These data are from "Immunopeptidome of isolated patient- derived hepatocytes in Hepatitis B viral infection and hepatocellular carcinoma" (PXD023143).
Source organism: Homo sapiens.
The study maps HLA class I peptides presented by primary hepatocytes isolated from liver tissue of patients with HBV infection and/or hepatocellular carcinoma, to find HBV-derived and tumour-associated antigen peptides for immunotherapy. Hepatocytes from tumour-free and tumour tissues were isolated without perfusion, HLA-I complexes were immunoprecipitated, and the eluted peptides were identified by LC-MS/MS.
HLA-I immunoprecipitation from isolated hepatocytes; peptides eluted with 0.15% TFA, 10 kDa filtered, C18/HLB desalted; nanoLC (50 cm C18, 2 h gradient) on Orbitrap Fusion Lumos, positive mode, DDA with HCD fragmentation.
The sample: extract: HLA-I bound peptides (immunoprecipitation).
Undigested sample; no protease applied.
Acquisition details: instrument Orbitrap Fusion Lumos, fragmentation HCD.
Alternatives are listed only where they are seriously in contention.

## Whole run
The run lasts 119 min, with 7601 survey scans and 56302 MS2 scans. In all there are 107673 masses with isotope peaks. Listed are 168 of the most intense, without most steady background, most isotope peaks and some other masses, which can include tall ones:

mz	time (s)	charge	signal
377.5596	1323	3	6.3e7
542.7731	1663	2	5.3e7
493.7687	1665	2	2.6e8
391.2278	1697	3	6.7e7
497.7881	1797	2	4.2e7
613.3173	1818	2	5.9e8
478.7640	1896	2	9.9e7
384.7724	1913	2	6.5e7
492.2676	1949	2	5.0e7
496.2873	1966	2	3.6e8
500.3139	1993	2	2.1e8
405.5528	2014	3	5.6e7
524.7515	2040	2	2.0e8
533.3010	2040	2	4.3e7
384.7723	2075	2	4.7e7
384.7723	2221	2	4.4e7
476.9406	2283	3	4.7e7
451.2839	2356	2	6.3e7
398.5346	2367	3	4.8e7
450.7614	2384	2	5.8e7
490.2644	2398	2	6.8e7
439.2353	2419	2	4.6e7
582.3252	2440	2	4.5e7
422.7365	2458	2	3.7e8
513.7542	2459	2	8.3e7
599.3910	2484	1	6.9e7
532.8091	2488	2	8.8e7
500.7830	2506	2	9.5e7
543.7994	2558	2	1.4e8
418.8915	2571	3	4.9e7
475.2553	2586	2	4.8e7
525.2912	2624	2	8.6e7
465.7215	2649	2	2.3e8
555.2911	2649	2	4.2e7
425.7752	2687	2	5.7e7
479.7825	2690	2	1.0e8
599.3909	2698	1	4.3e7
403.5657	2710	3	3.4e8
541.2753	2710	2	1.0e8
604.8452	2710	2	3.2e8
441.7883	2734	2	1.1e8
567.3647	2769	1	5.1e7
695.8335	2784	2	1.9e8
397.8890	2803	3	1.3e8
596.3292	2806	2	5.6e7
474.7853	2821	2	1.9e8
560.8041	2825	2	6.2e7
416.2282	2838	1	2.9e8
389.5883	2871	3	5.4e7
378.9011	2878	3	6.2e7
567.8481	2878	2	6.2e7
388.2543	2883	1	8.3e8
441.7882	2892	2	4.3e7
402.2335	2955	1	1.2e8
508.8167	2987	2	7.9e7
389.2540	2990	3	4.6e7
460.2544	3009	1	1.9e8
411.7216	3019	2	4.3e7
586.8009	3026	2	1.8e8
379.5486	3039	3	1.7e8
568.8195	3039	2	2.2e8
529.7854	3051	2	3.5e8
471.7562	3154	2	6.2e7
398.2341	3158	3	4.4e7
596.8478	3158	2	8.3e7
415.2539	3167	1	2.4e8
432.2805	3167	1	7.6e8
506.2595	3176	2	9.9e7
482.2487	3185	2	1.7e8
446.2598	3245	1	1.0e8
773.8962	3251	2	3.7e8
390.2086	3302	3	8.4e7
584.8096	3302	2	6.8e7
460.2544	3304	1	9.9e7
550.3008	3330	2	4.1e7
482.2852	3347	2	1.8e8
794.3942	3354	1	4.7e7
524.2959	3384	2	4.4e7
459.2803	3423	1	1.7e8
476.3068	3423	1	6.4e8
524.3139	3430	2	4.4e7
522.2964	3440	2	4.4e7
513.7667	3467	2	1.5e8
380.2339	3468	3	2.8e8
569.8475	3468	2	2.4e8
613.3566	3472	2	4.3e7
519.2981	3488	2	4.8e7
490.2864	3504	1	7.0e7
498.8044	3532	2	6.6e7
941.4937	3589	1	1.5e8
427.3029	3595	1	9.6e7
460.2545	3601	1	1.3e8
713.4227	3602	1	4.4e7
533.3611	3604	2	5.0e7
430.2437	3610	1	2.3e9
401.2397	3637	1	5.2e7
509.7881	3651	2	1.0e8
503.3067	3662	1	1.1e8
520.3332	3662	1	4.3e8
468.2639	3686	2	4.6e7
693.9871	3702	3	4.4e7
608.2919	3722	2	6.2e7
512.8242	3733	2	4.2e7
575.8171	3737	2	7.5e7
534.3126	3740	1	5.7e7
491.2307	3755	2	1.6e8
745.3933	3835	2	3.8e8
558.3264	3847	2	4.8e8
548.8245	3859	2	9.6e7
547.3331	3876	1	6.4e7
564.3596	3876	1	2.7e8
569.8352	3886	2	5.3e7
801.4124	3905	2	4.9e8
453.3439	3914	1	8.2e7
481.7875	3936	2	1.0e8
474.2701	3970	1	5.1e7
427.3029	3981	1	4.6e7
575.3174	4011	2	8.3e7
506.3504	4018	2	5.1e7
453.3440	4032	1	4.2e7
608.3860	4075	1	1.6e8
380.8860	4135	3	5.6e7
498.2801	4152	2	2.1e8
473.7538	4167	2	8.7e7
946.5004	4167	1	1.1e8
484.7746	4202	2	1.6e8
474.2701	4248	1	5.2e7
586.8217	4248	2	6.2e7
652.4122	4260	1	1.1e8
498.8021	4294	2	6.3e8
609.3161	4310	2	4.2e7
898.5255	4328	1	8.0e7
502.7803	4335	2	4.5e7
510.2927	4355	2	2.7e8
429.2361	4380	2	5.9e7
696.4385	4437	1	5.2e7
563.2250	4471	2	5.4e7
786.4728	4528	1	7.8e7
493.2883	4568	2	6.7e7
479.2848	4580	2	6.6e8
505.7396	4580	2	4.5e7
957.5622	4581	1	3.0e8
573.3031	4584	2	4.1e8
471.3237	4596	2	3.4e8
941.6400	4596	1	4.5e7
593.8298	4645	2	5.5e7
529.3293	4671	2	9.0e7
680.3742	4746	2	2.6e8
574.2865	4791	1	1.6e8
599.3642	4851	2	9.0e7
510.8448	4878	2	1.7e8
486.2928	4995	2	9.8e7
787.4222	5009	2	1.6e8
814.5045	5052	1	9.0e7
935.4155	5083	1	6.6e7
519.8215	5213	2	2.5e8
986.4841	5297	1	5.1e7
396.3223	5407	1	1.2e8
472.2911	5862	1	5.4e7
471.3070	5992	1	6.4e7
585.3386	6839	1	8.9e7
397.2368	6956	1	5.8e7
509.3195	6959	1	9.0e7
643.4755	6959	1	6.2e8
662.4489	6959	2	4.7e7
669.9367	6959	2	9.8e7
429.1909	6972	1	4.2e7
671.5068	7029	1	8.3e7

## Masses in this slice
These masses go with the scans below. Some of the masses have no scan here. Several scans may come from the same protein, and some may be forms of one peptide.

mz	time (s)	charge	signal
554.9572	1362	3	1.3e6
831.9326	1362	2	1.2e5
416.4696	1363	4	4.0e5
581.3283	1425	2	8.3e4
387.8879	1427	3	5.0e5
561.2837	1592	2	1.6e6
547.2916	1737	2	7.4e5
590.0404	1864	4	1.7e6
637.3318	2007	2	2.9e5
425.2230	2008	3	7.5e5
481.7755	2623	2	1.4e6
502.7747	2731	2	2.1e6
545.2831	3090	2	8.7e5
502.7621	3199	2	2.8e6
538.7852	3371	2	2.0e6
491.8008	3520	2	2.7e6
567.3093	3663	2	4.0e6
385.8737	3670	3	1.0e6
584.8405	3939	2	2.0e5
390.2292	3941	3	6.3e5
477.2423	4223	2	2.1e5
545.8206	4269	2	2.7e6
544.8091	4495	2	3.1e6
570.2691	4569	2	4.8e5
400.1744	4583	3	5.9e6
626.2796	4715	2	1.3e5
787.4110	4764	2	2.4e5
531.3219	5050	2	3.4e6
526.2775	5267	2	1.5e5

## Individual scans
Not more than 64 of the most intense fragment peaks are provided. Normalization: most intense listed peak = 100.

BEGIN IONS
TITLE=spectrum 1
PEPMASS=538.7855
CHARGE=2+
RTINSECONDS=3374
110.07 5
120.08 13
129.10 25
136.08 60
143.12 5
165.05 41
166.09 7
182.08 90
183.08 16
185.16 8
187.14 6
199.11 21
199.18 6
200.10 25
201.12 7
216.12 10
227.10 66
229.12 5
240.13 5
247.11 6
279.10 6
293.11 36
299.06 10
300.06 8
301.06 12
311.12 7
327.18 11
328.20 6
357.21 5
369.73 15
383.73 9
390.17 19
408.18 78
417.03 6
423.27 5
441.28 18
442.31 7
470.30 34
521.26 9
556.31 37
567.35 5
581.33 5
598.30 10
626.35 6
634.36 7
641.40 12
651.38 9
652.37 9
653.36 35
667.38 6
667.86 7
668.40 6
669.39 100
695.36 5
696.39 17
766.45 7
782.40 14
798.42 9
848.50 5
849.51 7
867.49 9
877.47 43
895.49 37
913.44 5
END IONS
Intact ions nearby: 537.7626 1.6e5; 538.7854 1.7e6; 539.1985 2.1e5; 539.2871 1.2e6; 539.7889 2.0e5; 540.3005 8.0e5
Possible identities:
1. AQKIDLPEY (0.99)
Marked peaks: 136.08 [immonium Y]; 182.08 [y1]; 183.08 [b2-NH3]; 199.11 [internal PE-CO]; 200.10 [b2]; 201.12 [internal ID-CO]; 227.10 [internal PE]; 229.12 [internal ID]; 293.11 [y2-H2O]; 311.12 [y2]; 328.20 [b3]; 357.21 [internal KID]; 383.73 [b7^2+]; 390.17 [y3-H2O]; 408.18 [y3]; 423.27 [b4-H2O]; 441.28 [b4]; 470.30 [internal KIDL]; 521.26 [y4]; 556.31 [b5]; 641.40 [a6]; 651.38 [b6-H2O]; 652.37 [b6-NH3]; 669.39 [b6]; 766.45 [b7]; 867.49 [a8]; 877.47 [y7]; 895.49 [b8]

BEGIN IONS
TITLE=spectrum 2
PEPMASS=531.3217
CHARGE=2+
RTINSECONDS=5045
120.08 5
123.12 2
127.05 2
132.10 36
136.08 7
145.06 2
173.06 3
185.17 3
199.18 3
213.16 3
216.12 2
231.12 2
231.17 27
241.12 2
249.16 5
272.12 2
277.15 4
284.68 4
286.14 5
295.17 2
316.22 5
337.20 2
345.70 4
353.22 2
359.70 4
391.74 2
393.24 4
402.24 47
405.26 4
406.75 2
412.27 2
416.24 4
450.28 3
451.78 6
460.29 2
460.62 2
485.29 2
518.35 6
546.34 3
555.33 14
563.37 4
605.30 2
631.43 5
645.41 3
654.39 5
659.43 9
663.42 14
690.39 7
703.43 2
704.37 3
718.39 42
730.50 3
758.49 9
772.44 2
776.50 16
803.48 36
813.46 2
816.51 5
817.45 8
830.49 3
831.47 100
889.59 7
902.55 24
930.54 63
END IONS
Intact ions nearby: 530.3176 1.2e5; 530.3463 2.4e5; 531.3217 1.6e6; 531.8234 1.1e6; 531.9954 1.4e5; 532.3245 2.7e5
Possible identities:
1. GDLIRYIVL (0.99)
Marked peaks: 132.10 [y1]; 136.08 [immonium Y]; 145.06 [a2]; 173.06 [b2]; 213.16 [y2-H2O]; 231.17 [y2]; 249.16 [internal YI-CO]; 277.15 [internal YI]; 286.14 [b3]; 359.70 [b6^2+]; 416.24 [b7^2+]; 546.34 [internal LIRY]; 555.33 [b5]; 663.42 [y5]; 690.39 [a6]; 718.39 [b6]; 776.50 [y6]; 803.48 [a7]; 813.46 [b7-H2O]; 831.47 [b7]; 889.59 [y7]; 902.55 [a8]; 930.54 [b8]

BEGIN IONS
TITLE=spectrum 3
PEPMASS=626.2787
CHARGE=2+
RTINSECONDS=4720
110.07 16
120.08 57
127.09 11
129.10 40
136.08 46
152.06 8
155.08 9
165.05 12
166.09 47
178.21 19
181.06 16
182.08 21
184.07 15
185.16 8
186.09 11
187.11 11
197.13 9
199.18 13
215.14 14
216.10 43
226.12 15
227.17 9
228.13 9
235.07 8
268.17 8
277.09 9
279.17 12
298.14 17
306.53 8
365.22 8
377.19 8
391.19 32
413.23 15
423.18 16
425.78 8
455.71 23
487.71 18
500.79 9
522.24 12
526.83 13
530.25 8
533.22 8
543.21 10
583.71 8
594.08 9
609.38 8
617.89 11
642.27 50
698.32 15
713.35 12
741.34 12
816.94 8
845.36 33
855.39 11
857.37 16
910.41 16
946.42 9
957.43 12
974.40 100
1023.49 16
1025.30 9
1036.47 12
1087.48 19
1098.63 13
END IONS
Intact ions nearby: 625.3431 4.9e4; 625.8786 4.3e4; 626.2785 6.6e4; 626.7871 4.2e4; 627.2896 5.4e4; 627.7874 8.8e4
Possible identities: none found

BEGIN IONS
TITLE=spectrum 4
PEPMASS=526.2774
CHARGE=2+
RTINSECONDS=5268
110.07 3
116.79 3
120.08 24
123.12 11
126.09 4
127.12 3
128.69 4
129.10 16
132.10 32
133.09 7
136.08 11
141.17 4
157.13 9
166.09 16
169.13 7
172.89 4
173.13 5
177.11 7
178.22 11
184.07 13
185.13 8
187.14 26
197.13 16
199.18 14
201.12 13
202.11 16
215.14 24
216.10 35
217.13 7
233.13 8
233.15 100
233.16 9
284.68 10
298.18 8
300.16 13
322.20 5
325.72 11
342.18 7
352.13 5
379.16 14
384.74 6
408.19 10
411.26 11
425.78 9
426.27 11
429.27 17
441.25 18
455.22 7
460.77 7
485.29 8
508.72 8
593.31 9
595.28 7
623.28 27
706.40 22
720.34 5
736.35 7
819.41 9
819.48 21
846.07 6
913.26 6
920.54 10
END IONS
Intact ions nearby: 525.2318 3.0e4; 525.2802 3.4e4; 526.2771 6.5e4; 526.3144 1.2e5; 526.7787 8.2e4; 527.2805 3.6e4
Possible identities:
1. SQYPFPVTL (0.99)
Marked peaks: 120.08 [immonium F]; 132.10 [y1]; 136.08 [immonium Y]; 215.14 [y2-H2O]; 216.10 [b2]; 233.15 [y2]; 298.18 [internal PVT]; 379.16 [b3]; 408.19 [internal YPF]; 411.26 [y4-H2O]; 429.27 [y4]; 441.25 [internal PFPV]; 595.28 [a5]; 623.28 [b5]; 720.34 [b6]; 819.41 [b7]

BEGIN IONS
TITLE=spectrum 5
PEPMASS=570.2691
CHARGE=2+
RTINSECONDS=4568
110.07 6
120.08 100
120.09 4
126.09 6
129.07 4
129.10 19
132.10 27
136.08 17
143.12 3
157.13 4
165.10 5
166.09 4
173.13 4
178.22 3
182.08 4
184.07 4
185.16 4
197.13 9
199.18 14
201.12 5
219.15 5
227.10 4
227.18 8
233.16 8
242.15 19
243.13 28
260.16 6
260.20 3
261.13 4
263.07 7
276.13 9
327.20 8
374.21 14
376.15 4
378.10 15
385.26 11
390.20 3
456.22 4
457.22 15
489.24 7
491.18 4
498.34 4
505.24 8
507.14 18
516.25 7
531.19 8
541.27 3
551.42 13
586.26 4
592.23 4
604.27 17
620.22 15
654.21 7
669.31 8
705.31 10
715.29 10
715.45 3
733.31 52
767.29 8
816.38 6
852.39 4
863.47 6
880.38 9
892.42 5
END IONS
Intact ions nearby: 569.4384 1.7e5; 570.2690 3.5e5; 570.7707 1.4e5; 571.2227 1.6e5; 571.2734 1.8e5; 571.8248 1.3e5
Possible identities:
1. IIM[Oxidation]DDEFQL (0.99)
Marked peaks: 120.08 [immonium F]; 132.10 [y1]; 199.18 [a2]; 227.18 [b2]; 242.15 [y2-H2O]; 243.13 [y2-NH3]; 260.16 [y2]; 261.13 [internal IM[Oxidation]]; 263.07 [internal M[Oxidation]D]; 276.13 [internal FQ]; 374.21 [b3]; 376.15 [internal IM[Oxidation]D]; 378.10 [internal M[Oxidation]DD]; 390.20 [y3-NH3]; 489.24 [b4]; 491.18 [internal IM[Oxidation]DD]; 507.14 [internal M[Oxidation]DDE]; 586.26 [b5-H2O]; 604.27 [b5]; 669.31 [b6-CH4SO]; 705.31 [a6]; 715.29 [b6-H2O]; 733.31 [b6]; 816.38 [b7-CH4SO]; 880.38 [b7]

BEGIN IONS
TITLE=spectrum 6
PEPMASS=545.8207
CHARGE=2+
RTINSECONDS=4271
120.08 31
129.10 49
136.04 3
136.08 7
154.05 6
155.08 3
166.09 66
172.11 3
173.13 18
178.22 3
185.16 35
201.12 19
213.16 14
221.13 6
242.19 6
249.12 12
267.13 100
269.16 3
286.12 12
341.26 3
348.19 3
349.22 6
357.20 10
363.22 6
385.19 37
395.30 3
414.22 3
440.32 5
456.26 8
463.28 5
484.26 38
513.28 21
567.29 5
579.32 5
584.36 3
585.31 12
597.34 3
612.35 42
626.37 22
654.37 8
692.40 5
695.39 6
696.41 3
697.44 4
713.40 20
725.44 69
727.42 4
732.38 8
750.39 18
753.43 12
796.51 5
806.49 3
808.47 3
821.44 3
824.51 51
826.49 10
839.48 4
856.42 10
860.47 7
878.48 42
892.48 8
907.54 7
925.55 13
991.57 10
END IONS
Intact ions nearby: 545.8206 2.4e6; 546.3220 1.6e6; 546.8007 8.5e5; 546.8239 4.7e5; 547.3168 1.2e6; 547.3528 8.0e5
Possible identities:
1. VLKPGMVVTF (0.99)
Marked peaks: 120.08 [immonium F]; 155.08 [internal PG]; 166.09 [y1]; 173.13 [internal VT-CO]; 185.16 [a2]; 201.12 [internal VT]; 213.16 [b2]; 242.19 [internal LK]; 249.12 [y2-H2O]; 267.13 [y2]; 286.12 [internal PGM]; 341.26 [b3]; 348.19 [y3-H2O]; 363.22 [b7^2+]; 385.19 [internal PGMV]; 414.22 [internal KPGM]; 463.28 [b9^2+]; 484.26 [internal PGMVV]; 585.31 [internal PGMVVT]; 626.37 [b6]; 697.44 [a7]; 725.44 [b7]; 732.38 [y7-H2O]; 750.39 [y7]; 796.51 [a8]; 806.49 [b8-H2O]; 824.51 [b8]; 860.47 [y8-H2O]; 878.48 [y8]; 907.54 [b9-H2O]; 925.55 [b9]; 991.57 [y9]

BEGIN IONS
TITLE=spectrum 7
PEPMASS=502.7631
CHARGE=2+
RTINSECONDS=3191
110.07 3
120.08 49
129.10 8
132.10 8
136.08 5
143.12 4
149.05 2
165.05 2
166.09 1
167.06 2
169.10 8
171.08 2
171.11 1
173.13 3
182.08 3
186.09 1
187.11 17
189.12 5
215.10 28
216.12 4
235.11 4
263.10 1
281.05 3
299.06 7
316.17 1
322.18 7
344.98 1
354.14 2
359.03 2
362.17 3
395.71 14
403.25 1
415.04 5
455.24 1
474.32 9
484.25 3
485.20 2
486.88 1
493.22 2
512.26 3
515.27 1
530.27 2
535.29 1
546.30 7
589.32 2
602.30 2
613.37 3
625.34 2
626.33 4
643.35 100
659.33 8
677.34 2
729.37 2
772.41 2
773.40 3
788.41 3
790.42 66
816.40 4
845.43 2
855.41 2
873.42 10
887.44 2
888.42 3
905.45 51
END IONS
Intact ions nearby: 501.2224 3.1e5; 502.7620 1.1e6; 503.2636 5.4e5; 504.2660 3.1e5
Possible identities:
1. VDFPRNSGL (0.99)
Marked peaks: 120.08 [immonium F]; 132.10 [y1]; 171.11 [y2-H2O]; 187.11 [a2]; 189.12 [y2]; 215.10 [b2]; 235.11 [internal DF-CO]; 263.10 [internal DF]; 322.18 [y6^2+]; 362.17 [b3]; 395.71 [y7^2+]; 455.24 [internal PRNS]; 512.26 [internal PRNSG]; 515.27 [internal FPRN]; 546.30 [y5]; 625.34 [y6-H2O]; 626.33 [y6-NH3]; 643.35 [y6]; 729.37 [b6]; 772.41 [y7-H2O]; 773.40 [y7-NH3]; 788.41 [a7]; 790.42 [y7]; 816.40 [b7]; 845.43 [a8]; 855.41 [b8-H2O]; 873.42 [b8]; 887.44 [y8-H2O]; 888.42 [y8-NH3]; 905.45 [y8]

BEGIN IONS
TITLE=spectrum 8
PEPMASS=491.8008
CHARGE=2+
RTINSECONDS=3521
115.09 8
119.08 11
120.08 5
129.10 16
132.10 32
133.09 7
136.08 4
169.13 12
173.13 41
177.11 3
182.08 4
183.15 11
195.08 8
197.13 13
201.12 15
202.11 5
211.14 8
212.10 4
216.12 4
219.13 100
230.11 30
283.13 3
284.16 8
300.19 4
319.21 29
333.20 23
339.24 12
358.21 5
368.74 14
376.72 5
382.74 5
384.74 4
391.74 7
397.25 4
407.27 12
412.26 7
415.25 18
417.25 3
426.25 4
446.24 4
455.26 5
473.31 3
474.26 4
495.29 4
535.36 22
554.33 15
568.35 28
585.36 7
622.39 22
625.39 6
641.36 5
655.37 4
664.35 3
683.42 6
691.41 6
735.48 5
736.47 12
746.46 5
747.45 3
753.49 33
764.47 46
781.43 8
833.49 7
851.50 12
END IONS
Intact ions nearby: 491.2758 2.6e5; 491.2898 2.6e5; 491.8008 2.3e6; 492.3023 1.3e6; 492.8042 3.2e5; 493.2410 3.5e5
Possible identities:
1. TQKPLPVSL (0.99)
Marked peaks: 132.10 [y1]; 169.13 [internal PV-CO]; 183.15 [internal PL-CO]; 197.13 [internal PV]; 201.12 [y2-H2O]; 211.14 [internal PL]; 212.10 [b2-H2O]; 219.13 [y2]; 230.11 [b2]; 284.16 [internal PVS]; 300.19 [y3-H2O]; 333.20 [b6^2+]; 339.24 [internal KPL]; 358.21 [b3]; 382.74 [b7^2+]; 397.25 [y4-H2O]; 407.27 [internal PLPV]; 415.25 [y4]; 417.25 [b8-H2O^2+]; 426.25 [b8^2+]; 455.26 [b4]; 568.35 [b5]; 625.39 [y6]; 735.48 [y7-H2O]; 736.47 [a7]; 746.46 [b7-H2O]; 747.45 [b7-NH3]; 753.49 [y7]; 764.47 [b7]; 833.49 [b8-H2O]; 851.50 [b8]

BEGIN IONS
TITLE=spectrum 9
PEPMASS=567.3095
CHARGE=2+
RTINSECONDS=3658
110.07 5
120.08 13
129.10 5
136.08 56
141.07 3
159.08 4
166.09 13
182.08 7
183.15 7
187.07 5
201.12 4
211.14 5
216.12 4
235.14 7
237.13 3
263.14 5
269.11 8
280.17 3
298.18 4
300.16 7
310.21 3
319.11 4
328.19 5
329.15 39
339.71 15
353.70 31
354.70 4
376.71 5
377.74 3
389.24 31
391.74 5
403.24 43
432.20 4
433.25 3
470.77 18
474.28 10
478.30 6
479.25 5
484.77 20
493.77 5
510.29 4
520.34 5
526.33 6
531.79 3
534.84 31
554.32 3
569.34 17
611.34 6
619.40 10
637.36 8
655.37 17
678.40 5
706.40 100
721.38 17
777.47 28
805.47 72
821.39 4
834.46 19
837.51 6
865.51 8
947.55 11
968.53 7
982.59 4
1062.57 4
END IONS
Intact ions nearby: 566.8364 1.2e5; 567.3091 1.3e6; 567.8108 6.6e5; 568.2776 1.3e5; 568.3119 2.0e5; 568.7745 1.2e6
Possible identities:
1. ADLIRHVYF (0.99)
Marked peaks: 110.07 [immonium H]; 120.08 [immonium F]; 136.08 [immonium Y]; 159.08 [a2]; 166.09 [y1]; 187.07 [b2]; 235.14 [internal VY-CO]; 237.13 [internal HV]; 263.14 [internal VY]; 300.16 [b3]; 329.15 [y2]; 353.70 [b6^2+]; 403.24 [b7^2+]; 474.28 [y7^2+]; 484.77 [b8^2+]; 520.34 [internal LIRH]; 531.79 [y8^2+]; 569.34 [b5]; 678.40 [a6]; 706.40 [b6]; 721.38 [y5]; 777.47 [a7]; 805.47 [b7]; 834.46 [y6]; 947.55 [y7]; 968.53 [b8]; 1062.57 [y8]

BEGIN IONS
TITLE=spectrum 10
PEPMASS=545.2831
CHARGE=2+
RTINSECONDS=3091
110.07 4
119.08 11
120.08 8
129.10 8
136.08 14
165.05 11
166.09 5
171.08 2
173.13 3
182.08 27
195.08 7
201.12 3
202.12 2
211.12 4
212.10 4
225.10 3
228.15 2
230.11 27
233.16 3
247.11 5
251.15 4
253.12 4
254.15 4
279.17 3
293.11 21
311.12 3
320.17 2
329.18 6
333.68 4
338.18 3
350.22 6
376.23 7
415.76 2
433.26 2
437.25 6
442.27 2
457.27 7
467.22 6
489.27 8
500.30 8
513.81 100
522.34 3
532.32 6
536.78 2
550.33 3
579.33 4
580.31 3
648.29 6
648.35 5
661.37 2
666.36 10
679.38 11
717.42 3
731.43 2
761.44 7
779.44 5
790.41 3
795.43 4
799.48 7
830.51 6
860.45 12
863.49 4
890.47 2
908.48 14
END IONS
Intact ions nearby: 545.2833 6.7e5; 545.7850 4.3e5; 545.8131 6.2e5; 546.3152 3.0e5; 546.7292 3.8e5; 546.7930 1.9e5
Possible identities:
1. TQVIHSIEY (0.99)
Marked peaks: 110.07 [immonium H]; 136.08 [immonium Y]; 182.08 [y1]; 202.12 [a2]; 212.10 [b2-H2O]; 230.11 [b2]; 293.11 [y2-H2O]; 311.12 [y2]; 320.17 [internal IHS-H2O]; 329.18 [b3]; 333.68 [b6^2+]; 338.18 [internal IHS]; 350.22 [internal VIH]; 437.25 [internal VIHS]; 442.27 [b4]; 467.22 [internal HSIE]; 579.33 [b5]; 648.29 [y5]; 648.35 [b6-H2O]; 666.36 [b6]; 779.44 [b7]; 860.45 [y7]; 890.47 [b8-H2O]; 908.48 [b8]

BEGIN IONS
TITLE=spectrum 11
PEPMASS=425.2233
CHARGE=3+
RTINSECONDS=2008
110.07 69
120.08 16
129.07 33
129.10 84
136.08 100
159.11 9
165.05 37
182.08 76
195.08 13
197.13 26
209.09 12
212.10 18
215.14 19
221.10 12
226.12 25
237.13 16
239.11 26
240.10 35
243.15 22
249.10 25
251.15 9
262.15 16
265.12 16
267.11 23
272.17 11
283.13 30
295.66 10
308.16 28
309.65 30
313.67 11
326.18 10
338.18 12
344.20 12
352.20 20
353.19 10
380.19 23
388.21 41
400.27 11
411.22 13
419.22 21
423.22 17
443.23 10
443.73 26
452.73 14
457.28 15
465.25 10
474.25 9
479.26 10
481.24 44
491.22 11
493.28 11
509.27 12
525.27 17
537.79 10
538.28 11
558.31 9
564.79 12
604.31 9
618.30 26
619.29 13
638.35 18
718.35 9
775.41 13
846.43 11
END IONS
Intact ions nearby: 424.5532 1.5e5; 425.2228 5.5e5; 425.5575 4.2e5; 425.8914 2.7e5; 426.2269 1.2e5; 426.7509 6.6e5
Possible identities:
1. QQIEHLNKTY (0.99)
Marked peaks: 110.07 [immonium H]; 136.08 [immonium Y]; 182.08 [y1]; 239.11 [b2-H2O]; 240.10 [b2-NH3]; 243.15 [internal NK]; 249.10 [internal EH-H2O]; 251.15 [internal HL]; 265.12 [y2-H2O]; 267.11 [internal EH]; 283.13 [y2]; 309.65 [b5-H2O^2+]; 326.18 [internal NKT-H2O]; 344.20 [internal NKT]; 352.20 [b3-H2O]; 380.19 [internal IEH]; 388.21 [y6^2+]; 411.22 [y3]; 419.22 [p-H2O^3+]; 423.22 [b7-H2O^2+]; 443.73 [y7-H2O^2+]; 452.73 [y7^2+]; 457.28 [internal LNKT]; 481.24 [b4-H2O]; 493.28 [internal HLNK]; 509.27 [y8^2+]; 525.27 [y4]; 537.79 [b9-H2O^2+]; 538.28 [b9-NH3^2+]; 564.79 [y9-NH3^2+]; 618.30 [b5-H2O]; 638.35 [y5]; 775.41 [y6]

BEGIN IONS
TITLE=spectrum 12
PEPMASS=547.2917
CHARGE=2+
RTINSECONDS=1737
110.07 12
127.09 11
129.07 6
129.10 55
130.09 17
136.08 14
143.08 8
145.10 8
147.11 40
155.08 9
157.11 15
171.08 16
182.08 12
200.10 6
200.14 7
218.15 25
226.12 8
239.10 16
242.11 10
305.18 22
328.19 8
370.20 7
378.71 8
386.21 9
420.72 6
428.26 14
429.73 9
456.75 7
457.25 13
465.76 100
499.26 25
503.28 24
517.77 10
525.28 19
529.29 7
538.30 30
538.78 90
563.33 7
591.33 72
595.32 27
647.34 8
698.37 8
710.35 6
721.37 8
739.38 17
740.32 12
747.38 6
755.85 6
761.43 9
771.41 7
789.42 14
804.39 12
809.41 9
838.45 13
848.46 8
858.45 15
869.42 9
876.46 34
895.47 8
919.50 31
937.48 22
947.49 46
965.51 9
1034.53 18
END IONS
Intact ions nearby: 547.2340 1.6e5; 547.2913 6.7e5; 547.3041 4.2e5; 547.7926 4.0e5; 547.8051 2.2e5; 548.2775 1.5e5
Possible identities:
1. RQVDRTVGY (0.99)
Marked peaks: 136.08 [immonium Y]; 182.08 [y1]; 239.10 [y2]; 328.19 [b5^2+]; 370.20 [b6-NH3^2+]; 378.71 [b6^2+]; 456.75 [b8^2+]; 499.26 [b4]; 538.78 [p-NH3^2+]; 595.32 [y5]; 710.35 [y6]; 739.38 [b6-NH3]; 809.41 [y7]; 838.45 [b7-NH3]; 895.47 [b8-NH3]; 937.48 [y8]
Likely also present: RSAIYPTSAK (2+), giving 147.11 [y1]; 218.15 [y2]; 305.18 [y3]; 428.26 [b4]; 503.28 [y5]; 591.33 [b5]; 789.42 [b7]; 876.46 [b8]; 947.49 [b9]

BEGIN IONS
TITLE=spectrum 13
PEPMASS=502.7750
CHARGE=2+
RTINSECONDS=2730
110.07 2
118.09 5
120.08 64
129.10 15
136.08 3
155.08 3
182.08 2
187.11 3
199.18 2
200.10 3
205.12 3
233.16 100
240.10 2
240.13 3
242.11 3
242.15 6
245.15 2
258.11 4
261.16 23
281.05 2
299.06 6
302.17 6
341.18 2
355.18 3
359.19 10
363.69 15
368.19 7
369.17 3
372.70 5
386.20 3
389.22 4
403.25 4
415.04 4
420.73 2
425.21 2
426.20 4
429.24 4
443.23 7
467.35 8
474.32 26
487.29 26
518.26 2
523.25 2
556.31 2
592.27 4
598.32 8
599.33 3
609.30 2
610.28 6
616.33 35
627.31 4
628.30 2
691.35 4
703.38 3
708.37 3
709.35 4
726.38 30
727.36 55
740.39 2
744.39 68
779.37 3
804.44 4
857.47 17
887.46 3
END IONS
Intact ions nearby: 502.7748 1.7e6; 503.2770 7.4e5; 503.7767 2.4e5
Possible identities:
1. FLQEKGPSV (0.99)
Marked peaks: 118.09 [y1]; 120.08 [immonium F]; 155.08 [internal GP]; 187.11 [y2-H2O]; 205.12 [y2]; 233.16 [a2]; 240.10 [internal QE-H2O]; 242.11 [internal GPS]; 242.15 [internal LQ]; 258.11 [internal QE]; 261.16 [b2]; 302.17 [y3]; 341.18 [y4-H2O]; 359.19 [y4]; 363.69 [y7-H2O^2+]; 368.19 [internal QEK-H2O]; 372.70 [y7^2+]; 386.20 [internal QEK]; 389.22 [b3]; 420.73 [y8-NH3^2+]; 429.24 [y8^2+]; 443.23 [internal QEKG]; 487.29 [y5]; 518.26 [b4]; 598.32 [y6-H2O]; 616.33 [y6]; 703.38 [b6]; 726.38 [y7-H2O]; 727.36 [y7-NH3]; 744.39 [y7]; 857.47 [y8]; 887.46 [b8]

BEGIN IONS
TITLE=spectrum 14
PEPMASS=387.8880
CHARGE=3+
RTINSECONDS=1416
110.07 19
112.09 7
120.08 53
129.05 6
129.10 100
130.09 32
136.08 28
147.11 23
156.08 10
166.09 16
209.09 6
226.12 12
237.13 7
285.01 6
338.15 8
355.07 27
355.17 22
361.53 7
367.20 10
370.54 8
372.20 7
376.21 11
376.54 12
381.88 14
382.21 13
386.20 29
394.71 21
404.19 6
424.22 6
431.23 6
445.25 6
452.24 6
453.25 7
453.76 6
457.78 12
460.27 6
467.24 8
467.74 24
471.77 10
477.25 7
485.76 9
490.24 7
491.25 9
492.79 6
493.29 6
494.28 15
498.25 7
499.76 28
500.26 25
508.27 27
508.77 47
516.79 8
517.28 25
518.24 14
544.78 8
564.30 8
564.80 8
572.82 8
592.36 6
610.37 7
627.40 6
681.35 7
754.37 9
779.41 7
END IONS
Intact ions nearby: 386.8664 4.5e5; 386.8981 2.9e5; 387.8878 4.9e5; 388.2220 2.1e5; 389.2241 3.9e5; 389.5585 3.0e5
Possible identities:
1. QSRYPRINK (0.99)
Marked peaks: 112.09 [immonium R-NH3]; 129.10 [y1-H2O]; 130.09 [y1-NH3]; 136.08 [immonium Y]; 147.11 [y1]; 355.17 [b3-NH3]; 372.20 [b3]; 381.88 [p-H2O^3+]; 382.21 [p-NH3^3+]; 386.20 [b6-NH3^2+]; 394.71 [b6^2+]; 499.76 [b8-NH3^2+]; 508.27 [b8^2+]; 518.24 [b4-NH3]; 610.37 [y5-NH3]; 627.40 [y5]

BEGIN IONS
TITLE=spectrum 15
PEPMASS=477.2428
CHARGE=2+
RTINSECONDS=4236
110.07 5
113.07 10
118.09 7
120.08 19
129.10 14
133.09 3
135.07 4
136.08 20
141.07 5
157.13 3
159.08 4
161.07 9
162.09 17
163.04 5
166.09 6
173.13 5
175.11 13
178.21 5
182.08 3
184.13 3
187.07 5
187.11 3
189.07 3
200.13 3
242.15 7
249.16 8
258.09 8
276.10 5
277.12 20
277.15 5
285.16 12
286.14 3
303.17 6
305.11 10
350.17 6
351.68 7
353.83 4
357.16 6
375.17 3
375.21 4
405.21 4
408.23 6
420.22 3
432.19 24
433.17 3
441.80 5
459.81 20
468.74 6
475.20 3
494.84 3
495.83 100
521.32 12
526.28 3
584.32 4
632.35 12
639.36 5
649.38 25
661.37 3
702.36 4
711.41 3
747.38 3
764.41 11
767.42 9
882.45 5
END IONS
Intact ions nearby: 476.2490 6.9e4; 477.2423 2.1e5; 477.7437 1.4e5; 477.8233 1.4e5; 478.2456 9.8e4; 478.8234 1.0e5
Possible identities:
1. GMSVYIQGV (0.99)
Marked peaks: 118.09 [y1]; 136.08 [immonium Y]; 161.07 [a2]; 175.11 [y2]; 189.07 [b2]; 258.09 [b3-H2O]; 276.10 [b3]; 285.16 [y3-H2O]; 286.14 [y3-NH3]; 303.17 [y3]; 357.16 [b4-H2O]; 375.17 [b4]

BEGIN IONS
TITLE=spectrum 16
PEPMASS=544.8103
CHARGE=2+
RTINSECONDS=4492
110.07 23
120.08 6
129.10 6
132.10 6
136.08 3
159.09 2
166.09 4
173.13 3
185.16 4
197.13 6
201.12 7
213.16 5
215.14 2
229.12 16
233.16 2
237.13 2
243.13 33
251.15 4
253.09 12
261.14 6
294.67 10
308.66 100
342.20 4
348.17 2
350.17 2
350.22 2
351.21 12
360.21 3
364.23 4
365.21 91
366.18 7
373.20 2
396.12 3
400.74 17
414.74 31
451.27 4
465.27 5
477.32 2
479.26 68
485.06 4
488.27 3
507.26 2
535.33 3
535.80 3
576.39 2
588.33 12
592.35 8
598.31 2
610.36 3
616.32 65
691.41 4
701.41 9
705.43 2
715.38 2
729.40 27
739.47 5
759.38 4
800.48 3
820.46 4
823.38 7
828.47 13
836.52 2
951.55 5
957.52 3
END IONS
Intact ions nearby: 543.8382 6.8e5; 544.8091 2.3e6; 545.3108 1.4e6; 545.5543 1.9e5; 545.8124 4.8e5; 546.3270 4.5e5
Possible identities:
1. HDILHLVEL (0.99)
Marked peaks: 110.07 [immonium H]; 132.10 [y1]; 185.16 [internal LV-CO]; 201.12 [internal DI-CO]; 213.16 [internal LV]; 229.12 [internal DI]; 243.13 [y2-H2O]; 251.15 [internal LH]; 253.09 [b2]; 261.14 [y2]; 308.66 [b5^2+]; 342.20 [y3-H2O]; 348.17 [b3-H2O]; 350.22 [internal HLV]; 360.21 [y3]; 364.23 [internal ILH]; 365.21 [b6^2+]; 366.18 [b3]; 414.74 [b7^2+]; 451.27 [a4]; 477.32 [internal ILHL]; 479.26 [b4]; 535.80 [p-H2O^2+]; 588.33 [a5]; 592.35 [y5-H2O]; 598.31 [b5-H2O]; 610.36 [y5]; 616.32 [b5]; 701.41 [a6]; 705.43 [y6-H2O]; 729.40 [b6]; 800.48 [a7]; 828.47 [b7]; 836.52 [y7]; 951.55 [y8]; 957.52 [b8]

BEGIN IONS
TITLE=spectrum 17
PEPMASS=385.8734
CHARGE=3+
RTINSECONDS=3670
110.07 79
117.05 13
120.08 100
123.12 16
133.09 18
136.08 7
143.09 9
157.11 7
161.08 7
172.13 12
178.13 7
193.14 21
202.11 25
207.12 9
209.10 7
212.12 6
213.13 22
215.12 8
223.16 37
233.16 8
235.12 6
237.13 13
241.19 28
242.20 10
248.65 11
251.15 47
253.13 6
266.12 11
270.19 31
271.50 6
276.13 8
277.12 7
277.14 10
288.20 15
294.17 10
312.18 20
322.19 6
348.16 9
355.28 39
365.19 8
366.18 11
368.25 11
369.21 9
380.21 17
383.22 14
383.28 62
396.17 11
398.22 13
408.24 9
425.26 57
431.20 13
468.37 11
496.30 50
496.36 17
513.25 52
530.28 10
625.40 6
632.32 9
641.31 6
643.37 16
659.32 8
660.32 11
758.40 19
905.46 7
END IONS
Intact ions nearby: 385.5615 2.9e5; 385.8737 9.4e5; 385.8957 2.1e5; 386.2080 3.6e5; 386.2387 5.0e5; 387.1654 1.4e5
Possible identities:
1. HLFDFAHRL (0.99)
Marked peaks: 110.07 [immonium H]; 120.08 [immonium F]; 209.10 [internal AH]; 213.13 [y3^2+]; 223.16 [a2]; 248.65 [y4^2+]; 251.15 [b2]; 270.19 [y2-H2O]; 288.20 [y2]; 294.17 [internal HR]; 322.19 [y5^2+]; 366.18 [b6^2+]; 380.21 [b3-H2O]; 398.22 [b3]; 408.24 [y3-NH3]; 425.26 [y3]; 496.30 [y4]; 513.25 [b4]; 632.32 [a5]; 643.37 [y5]; 660.32 [b5]; 758.40 [y6]; 905.46 [y7]

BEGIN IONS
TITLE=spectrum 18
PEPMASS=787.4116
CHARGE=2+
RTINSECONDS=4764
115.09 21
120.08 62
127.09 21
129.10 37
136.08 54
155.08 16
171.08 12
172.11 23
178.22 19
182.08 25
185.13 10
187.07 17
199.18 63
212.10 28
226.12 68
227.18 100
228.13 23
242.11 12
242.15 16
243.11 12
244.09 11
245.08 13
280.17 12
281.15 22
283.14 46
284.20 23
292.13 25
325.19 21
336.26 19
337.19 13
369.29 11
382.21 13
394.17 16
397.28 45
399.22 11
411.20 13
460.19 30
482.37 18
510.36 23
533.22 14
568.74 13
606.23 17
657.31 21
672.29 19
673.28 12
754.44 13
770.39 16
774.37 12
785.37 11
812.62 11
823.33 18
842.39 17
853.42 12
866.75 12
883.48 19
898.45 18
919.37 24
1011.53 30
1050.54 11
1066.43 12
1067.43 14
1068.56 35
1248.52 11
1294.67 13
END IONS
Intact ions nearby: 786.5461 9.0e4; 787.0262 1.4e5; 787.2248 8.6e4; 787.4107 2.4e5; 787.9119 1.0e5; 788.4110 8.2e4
Possible identities:
1. ILIGIDEEQGPQVY (0.99)
Marked peaks: 136.08 [immonium Y]; 182.08 [y1]; 199.18 [a2]; 227.18 [b2]; 281.15 [y2]; 283.14 [internal QGP]; 284.20 [internal LIG]; 325.19 [internal PQV]; 369.29 [a4]; 382.21 [internal GPQV]; 397.28 [b4]; 399.22 [internal IGID]; 411.20 [internal QGPQ]; 482.37 [a5]; 510.36 [b5]; 754.44 [b7]; 883.48 [b8]; 1011.53 [b9]; 1050.54 [b10-H2O]; 1068.56 [b10]

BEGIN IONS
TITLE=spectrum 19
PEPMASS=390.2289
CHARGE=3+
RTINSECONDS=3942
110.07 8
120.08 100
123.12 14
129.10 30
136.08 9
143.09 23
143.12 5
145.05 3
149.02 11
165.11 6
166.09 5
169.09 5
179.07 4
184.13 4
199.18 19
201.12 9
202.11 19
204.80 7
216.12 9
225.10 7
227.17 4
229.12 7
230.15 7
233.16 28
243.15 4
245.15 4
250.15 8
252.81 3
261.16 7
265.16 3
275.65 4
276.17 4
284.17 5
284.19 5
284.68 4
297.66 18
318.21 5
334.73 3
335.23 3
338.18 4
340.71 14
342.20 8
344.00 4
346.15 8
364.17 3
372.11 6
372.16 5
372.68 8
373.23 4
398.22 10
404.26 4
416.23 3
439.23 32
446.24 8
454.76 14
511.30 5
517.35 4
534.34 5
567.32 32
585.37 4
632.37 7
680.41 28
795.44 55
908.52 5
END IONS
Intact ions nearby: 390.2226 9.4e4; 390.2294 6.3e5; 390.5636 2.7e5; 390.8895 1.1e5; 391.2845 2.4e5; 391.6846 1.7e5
Possible identities:
1. FLIDLKTRY (0.99)
Marked peaks: 120.08 [immonium F]; 136.08 [immonium Y]; 199.18 [internal LI-CO]; 201.12 [internal ID-CO]; 227.17 [internal LI]; 229.12 [internal ID]; 230.15 [internal KT]; 233.16 [a2]; 243.15 [b2-H2O]; 261.16 [b2]; 275.65 [y4-NH3^2+]; 284.17 [y4^2+]; 338.18 [y2]; 340.71 [y5^2+]; 342.20 [internal LID]; 398.22 [y6^2+]; 439.23 [y3]; 454.76 [y7^2+]; 511.30 [y8^2+]; 567.32 [y4]; 680.41 [y5]; 795.44 [y6]; 908.52 [y7]

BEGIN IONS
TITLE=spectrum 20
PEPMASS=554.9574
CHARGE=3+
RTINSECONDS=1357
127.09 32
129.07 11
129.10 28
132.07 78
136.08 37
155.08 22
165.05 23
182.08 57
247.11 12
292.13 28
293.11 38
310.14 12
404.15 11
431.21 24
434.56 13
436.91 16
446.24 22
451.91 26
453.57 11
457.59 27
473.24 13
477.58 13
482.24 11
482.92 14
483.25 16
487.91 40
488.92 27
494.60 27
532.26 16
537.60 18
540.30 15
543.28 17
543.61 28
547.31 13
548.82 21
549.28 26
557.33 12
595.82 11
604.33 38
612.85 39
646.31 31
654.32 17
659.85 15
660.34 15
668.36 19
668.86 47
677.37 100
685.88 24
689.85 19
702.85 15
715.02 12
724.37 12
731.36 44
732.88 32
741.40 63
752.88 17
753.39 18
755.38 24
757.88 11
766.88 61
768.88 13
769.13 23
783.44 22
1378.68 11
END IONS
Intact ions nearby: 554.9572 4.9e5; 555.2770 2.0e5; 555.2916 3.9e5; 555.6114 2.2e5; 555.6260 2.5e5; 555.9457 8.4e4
Possible identities:
1. KQRELQKANQEQY (0.90)
Marked peaks: 136.08 [immonium Y]; 182.08 [y1]; 292.13 [y2-H2O]; 293.11 [y2-NH3]; 310.14 [y2]; 540.30 [b9-NH3^2+]; 548.82 [b9^2+]; 549.28 [p-NH3^3+]; 604.33 [b10-NH3^2+]; 612.85 [b10^2+]; 668.36 [b11-H2O^2+]; 668.86 [b11-NH3^2+]; 677.37 [b11^2+]; 732.88 [b12-NH3^2+]; 741.40 [b12^2+]; 783.44 [b6]

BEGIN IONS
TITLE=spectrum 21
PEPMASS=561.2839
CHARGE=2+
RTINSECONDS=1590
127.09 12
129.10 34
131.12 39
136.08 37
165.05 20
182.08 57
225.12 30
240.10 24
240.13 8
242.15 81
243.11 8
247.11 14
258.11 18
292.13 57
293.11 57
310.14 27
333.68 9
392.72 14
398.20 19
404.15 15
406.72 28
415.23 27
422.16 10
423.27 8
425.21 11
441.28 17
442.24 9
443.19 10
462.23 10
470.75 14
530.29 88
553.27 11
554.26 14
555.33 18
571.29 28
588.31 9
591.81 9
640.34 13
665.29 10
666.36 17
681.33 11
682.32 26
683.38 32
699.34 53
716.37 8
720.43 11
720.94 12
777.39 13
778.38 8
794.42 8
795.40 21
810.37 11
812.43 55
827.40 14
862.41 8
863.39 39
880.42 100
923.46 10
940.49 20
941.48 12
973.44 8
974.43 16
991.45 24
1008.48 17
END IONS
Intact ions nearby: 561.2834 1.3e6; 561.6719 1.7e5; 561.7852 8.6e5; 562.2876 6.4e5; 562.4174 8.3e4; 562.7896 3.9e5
Against scan 20, this peptide measures about 541.30 Da lighter. The peaks in common include scan 20's y1 and y2. Shifted by that mass, divided by the ion's charge: that scan's b6 to 242.15 (b2 here), b11^2+ to 406.72 (b7^2+ here), b12^2+ to 470.75 (b8^2+ here).
Possible identities:
1. LQKANQEQY (0.99)
Marked peaks: 136.08 [immonium Y]; 182.08 [y1]; 225.12 [b2-NH3]; 240.10 [internal QE-H2O]; 242.15 [b2]; 243.11 [internal NQ]; 258.11 [internal QE]; 292.13 [y2-H2O]; 293.11 [y2-NH3]; 310.14 [y2]; 333.68 [b6-NH3^2+]; 398.20 [b7-NH3^2+]; 406.72 [b7^2+]; 422.16 [y3-NH3]; 423.27 [b4-H2O]; 441.28 [b4]; 442.24 [internal QKAN]; 443.19 [internal ANQE]; 462.23 [b8-NH3^2+]; 470.75 [b8^2+]; 555.33 [b5]; 666.36 [b6-NH3]; 683.38 [b6]; 795.40 [b7-NH3]; 812.43 [b7]; 862.41 [y7-H2O]; 863.39 [y7-NH3]; 880.42 [y7]; 923.46 [b8-NH3]; 940.49 [b8]; 991.45 [y8-NH3]; 1008.48 [y8]

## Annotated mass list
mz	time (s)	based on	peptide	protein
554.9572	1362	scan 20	KQRELQKANQEQY	MORF4L1
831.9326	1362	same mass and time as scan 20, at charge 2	KQRELQKANQEQY	MORF4L1
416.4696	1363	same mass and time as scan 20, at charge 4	KQRELQKANQEQY	MORF4L1
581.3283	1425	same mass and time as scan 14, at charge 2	QSRYPRINK	UGP2
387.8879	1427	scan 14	QSRYPRINK	UGP2
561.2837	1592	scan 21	LQKANQEQY	MORF4L1
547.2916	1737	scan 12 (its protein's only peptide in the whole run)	RQVDRTVGY	ENPP7 (rests on one peptide)
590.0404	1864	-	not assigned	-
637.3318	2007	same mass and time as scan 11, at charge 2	QQIEHLNKTY	UGP2
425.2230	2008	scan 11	QQIEHLNKTY	UGP2
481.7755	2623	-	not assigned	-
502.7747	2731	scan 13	FLQEKGPSV	UGP2
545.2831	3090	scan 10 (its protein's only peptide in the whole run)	TQVIHSIEY	ATP6V0A2 (rests on one peptide)
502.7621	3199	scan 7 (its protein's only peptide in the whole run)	VDFPRNSGL	KNDC1 (rests on one peptide)
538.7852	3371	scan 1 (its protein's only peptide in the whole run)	AQKIDLPEY	ITPA (rests on one peptide)
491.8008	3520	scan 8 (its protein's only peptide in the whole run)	TQKPLPVSL	SMPD4 (rests on one peptide)
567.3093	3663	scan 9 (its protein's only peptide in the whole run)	ADLIRHVYF	HINFP (rests on one peptide)
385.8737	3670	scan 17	HLFDFAHRL	LGALS4
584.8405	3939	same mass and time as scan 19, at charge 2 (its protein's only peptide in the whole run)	FLIDLKTRY	CCNH (rests on one peptide)
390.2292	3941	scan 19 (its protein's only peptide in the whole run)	FLIDLKTRY	CCNH (rests on one peptide)
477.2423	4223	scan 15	GMSVYIQGV	LGALS4
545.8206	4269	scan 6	VLKPGMVVTF	EEF1A1 (or a close relative)
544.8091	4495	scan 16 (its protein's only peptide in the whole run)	HDILHLVEL	NUDT18 (rests on one peptide)
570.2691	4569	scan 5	IIM[Oxidation]DDEFQL	ARL2BP
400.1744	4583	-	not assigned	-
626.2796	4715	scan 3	not assigned	-
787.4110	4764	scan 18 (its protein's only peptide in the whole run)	ILIGIDEEQGPQVY	PSMA6 (rests on one peptide)
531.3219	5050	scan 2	GDLIRYIVL	ATR
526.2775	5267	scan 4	SQYPFPVTL	RABGAP1L

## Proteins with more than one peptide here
- Scans 11, 13 and 14: 3 peptides of UTP--glucose-1-phosphate uridylyltransferase (UGP2, Q16851). These scans cover residues 65-73, 144-153 and 190-198 of its 508 residues.
- Scans 15 and 17: 2 peptides of Galectin-4 (LGALS4, P56470). These scans cover residues 30-38 and 293-301 of its 323 residues.
- Scans 20 and 21: 2 peptides of Mortality factor 4-like protein 1 (MORF4L1, Q9UBU8). These scans cover residues 111-123 of its 362 residues.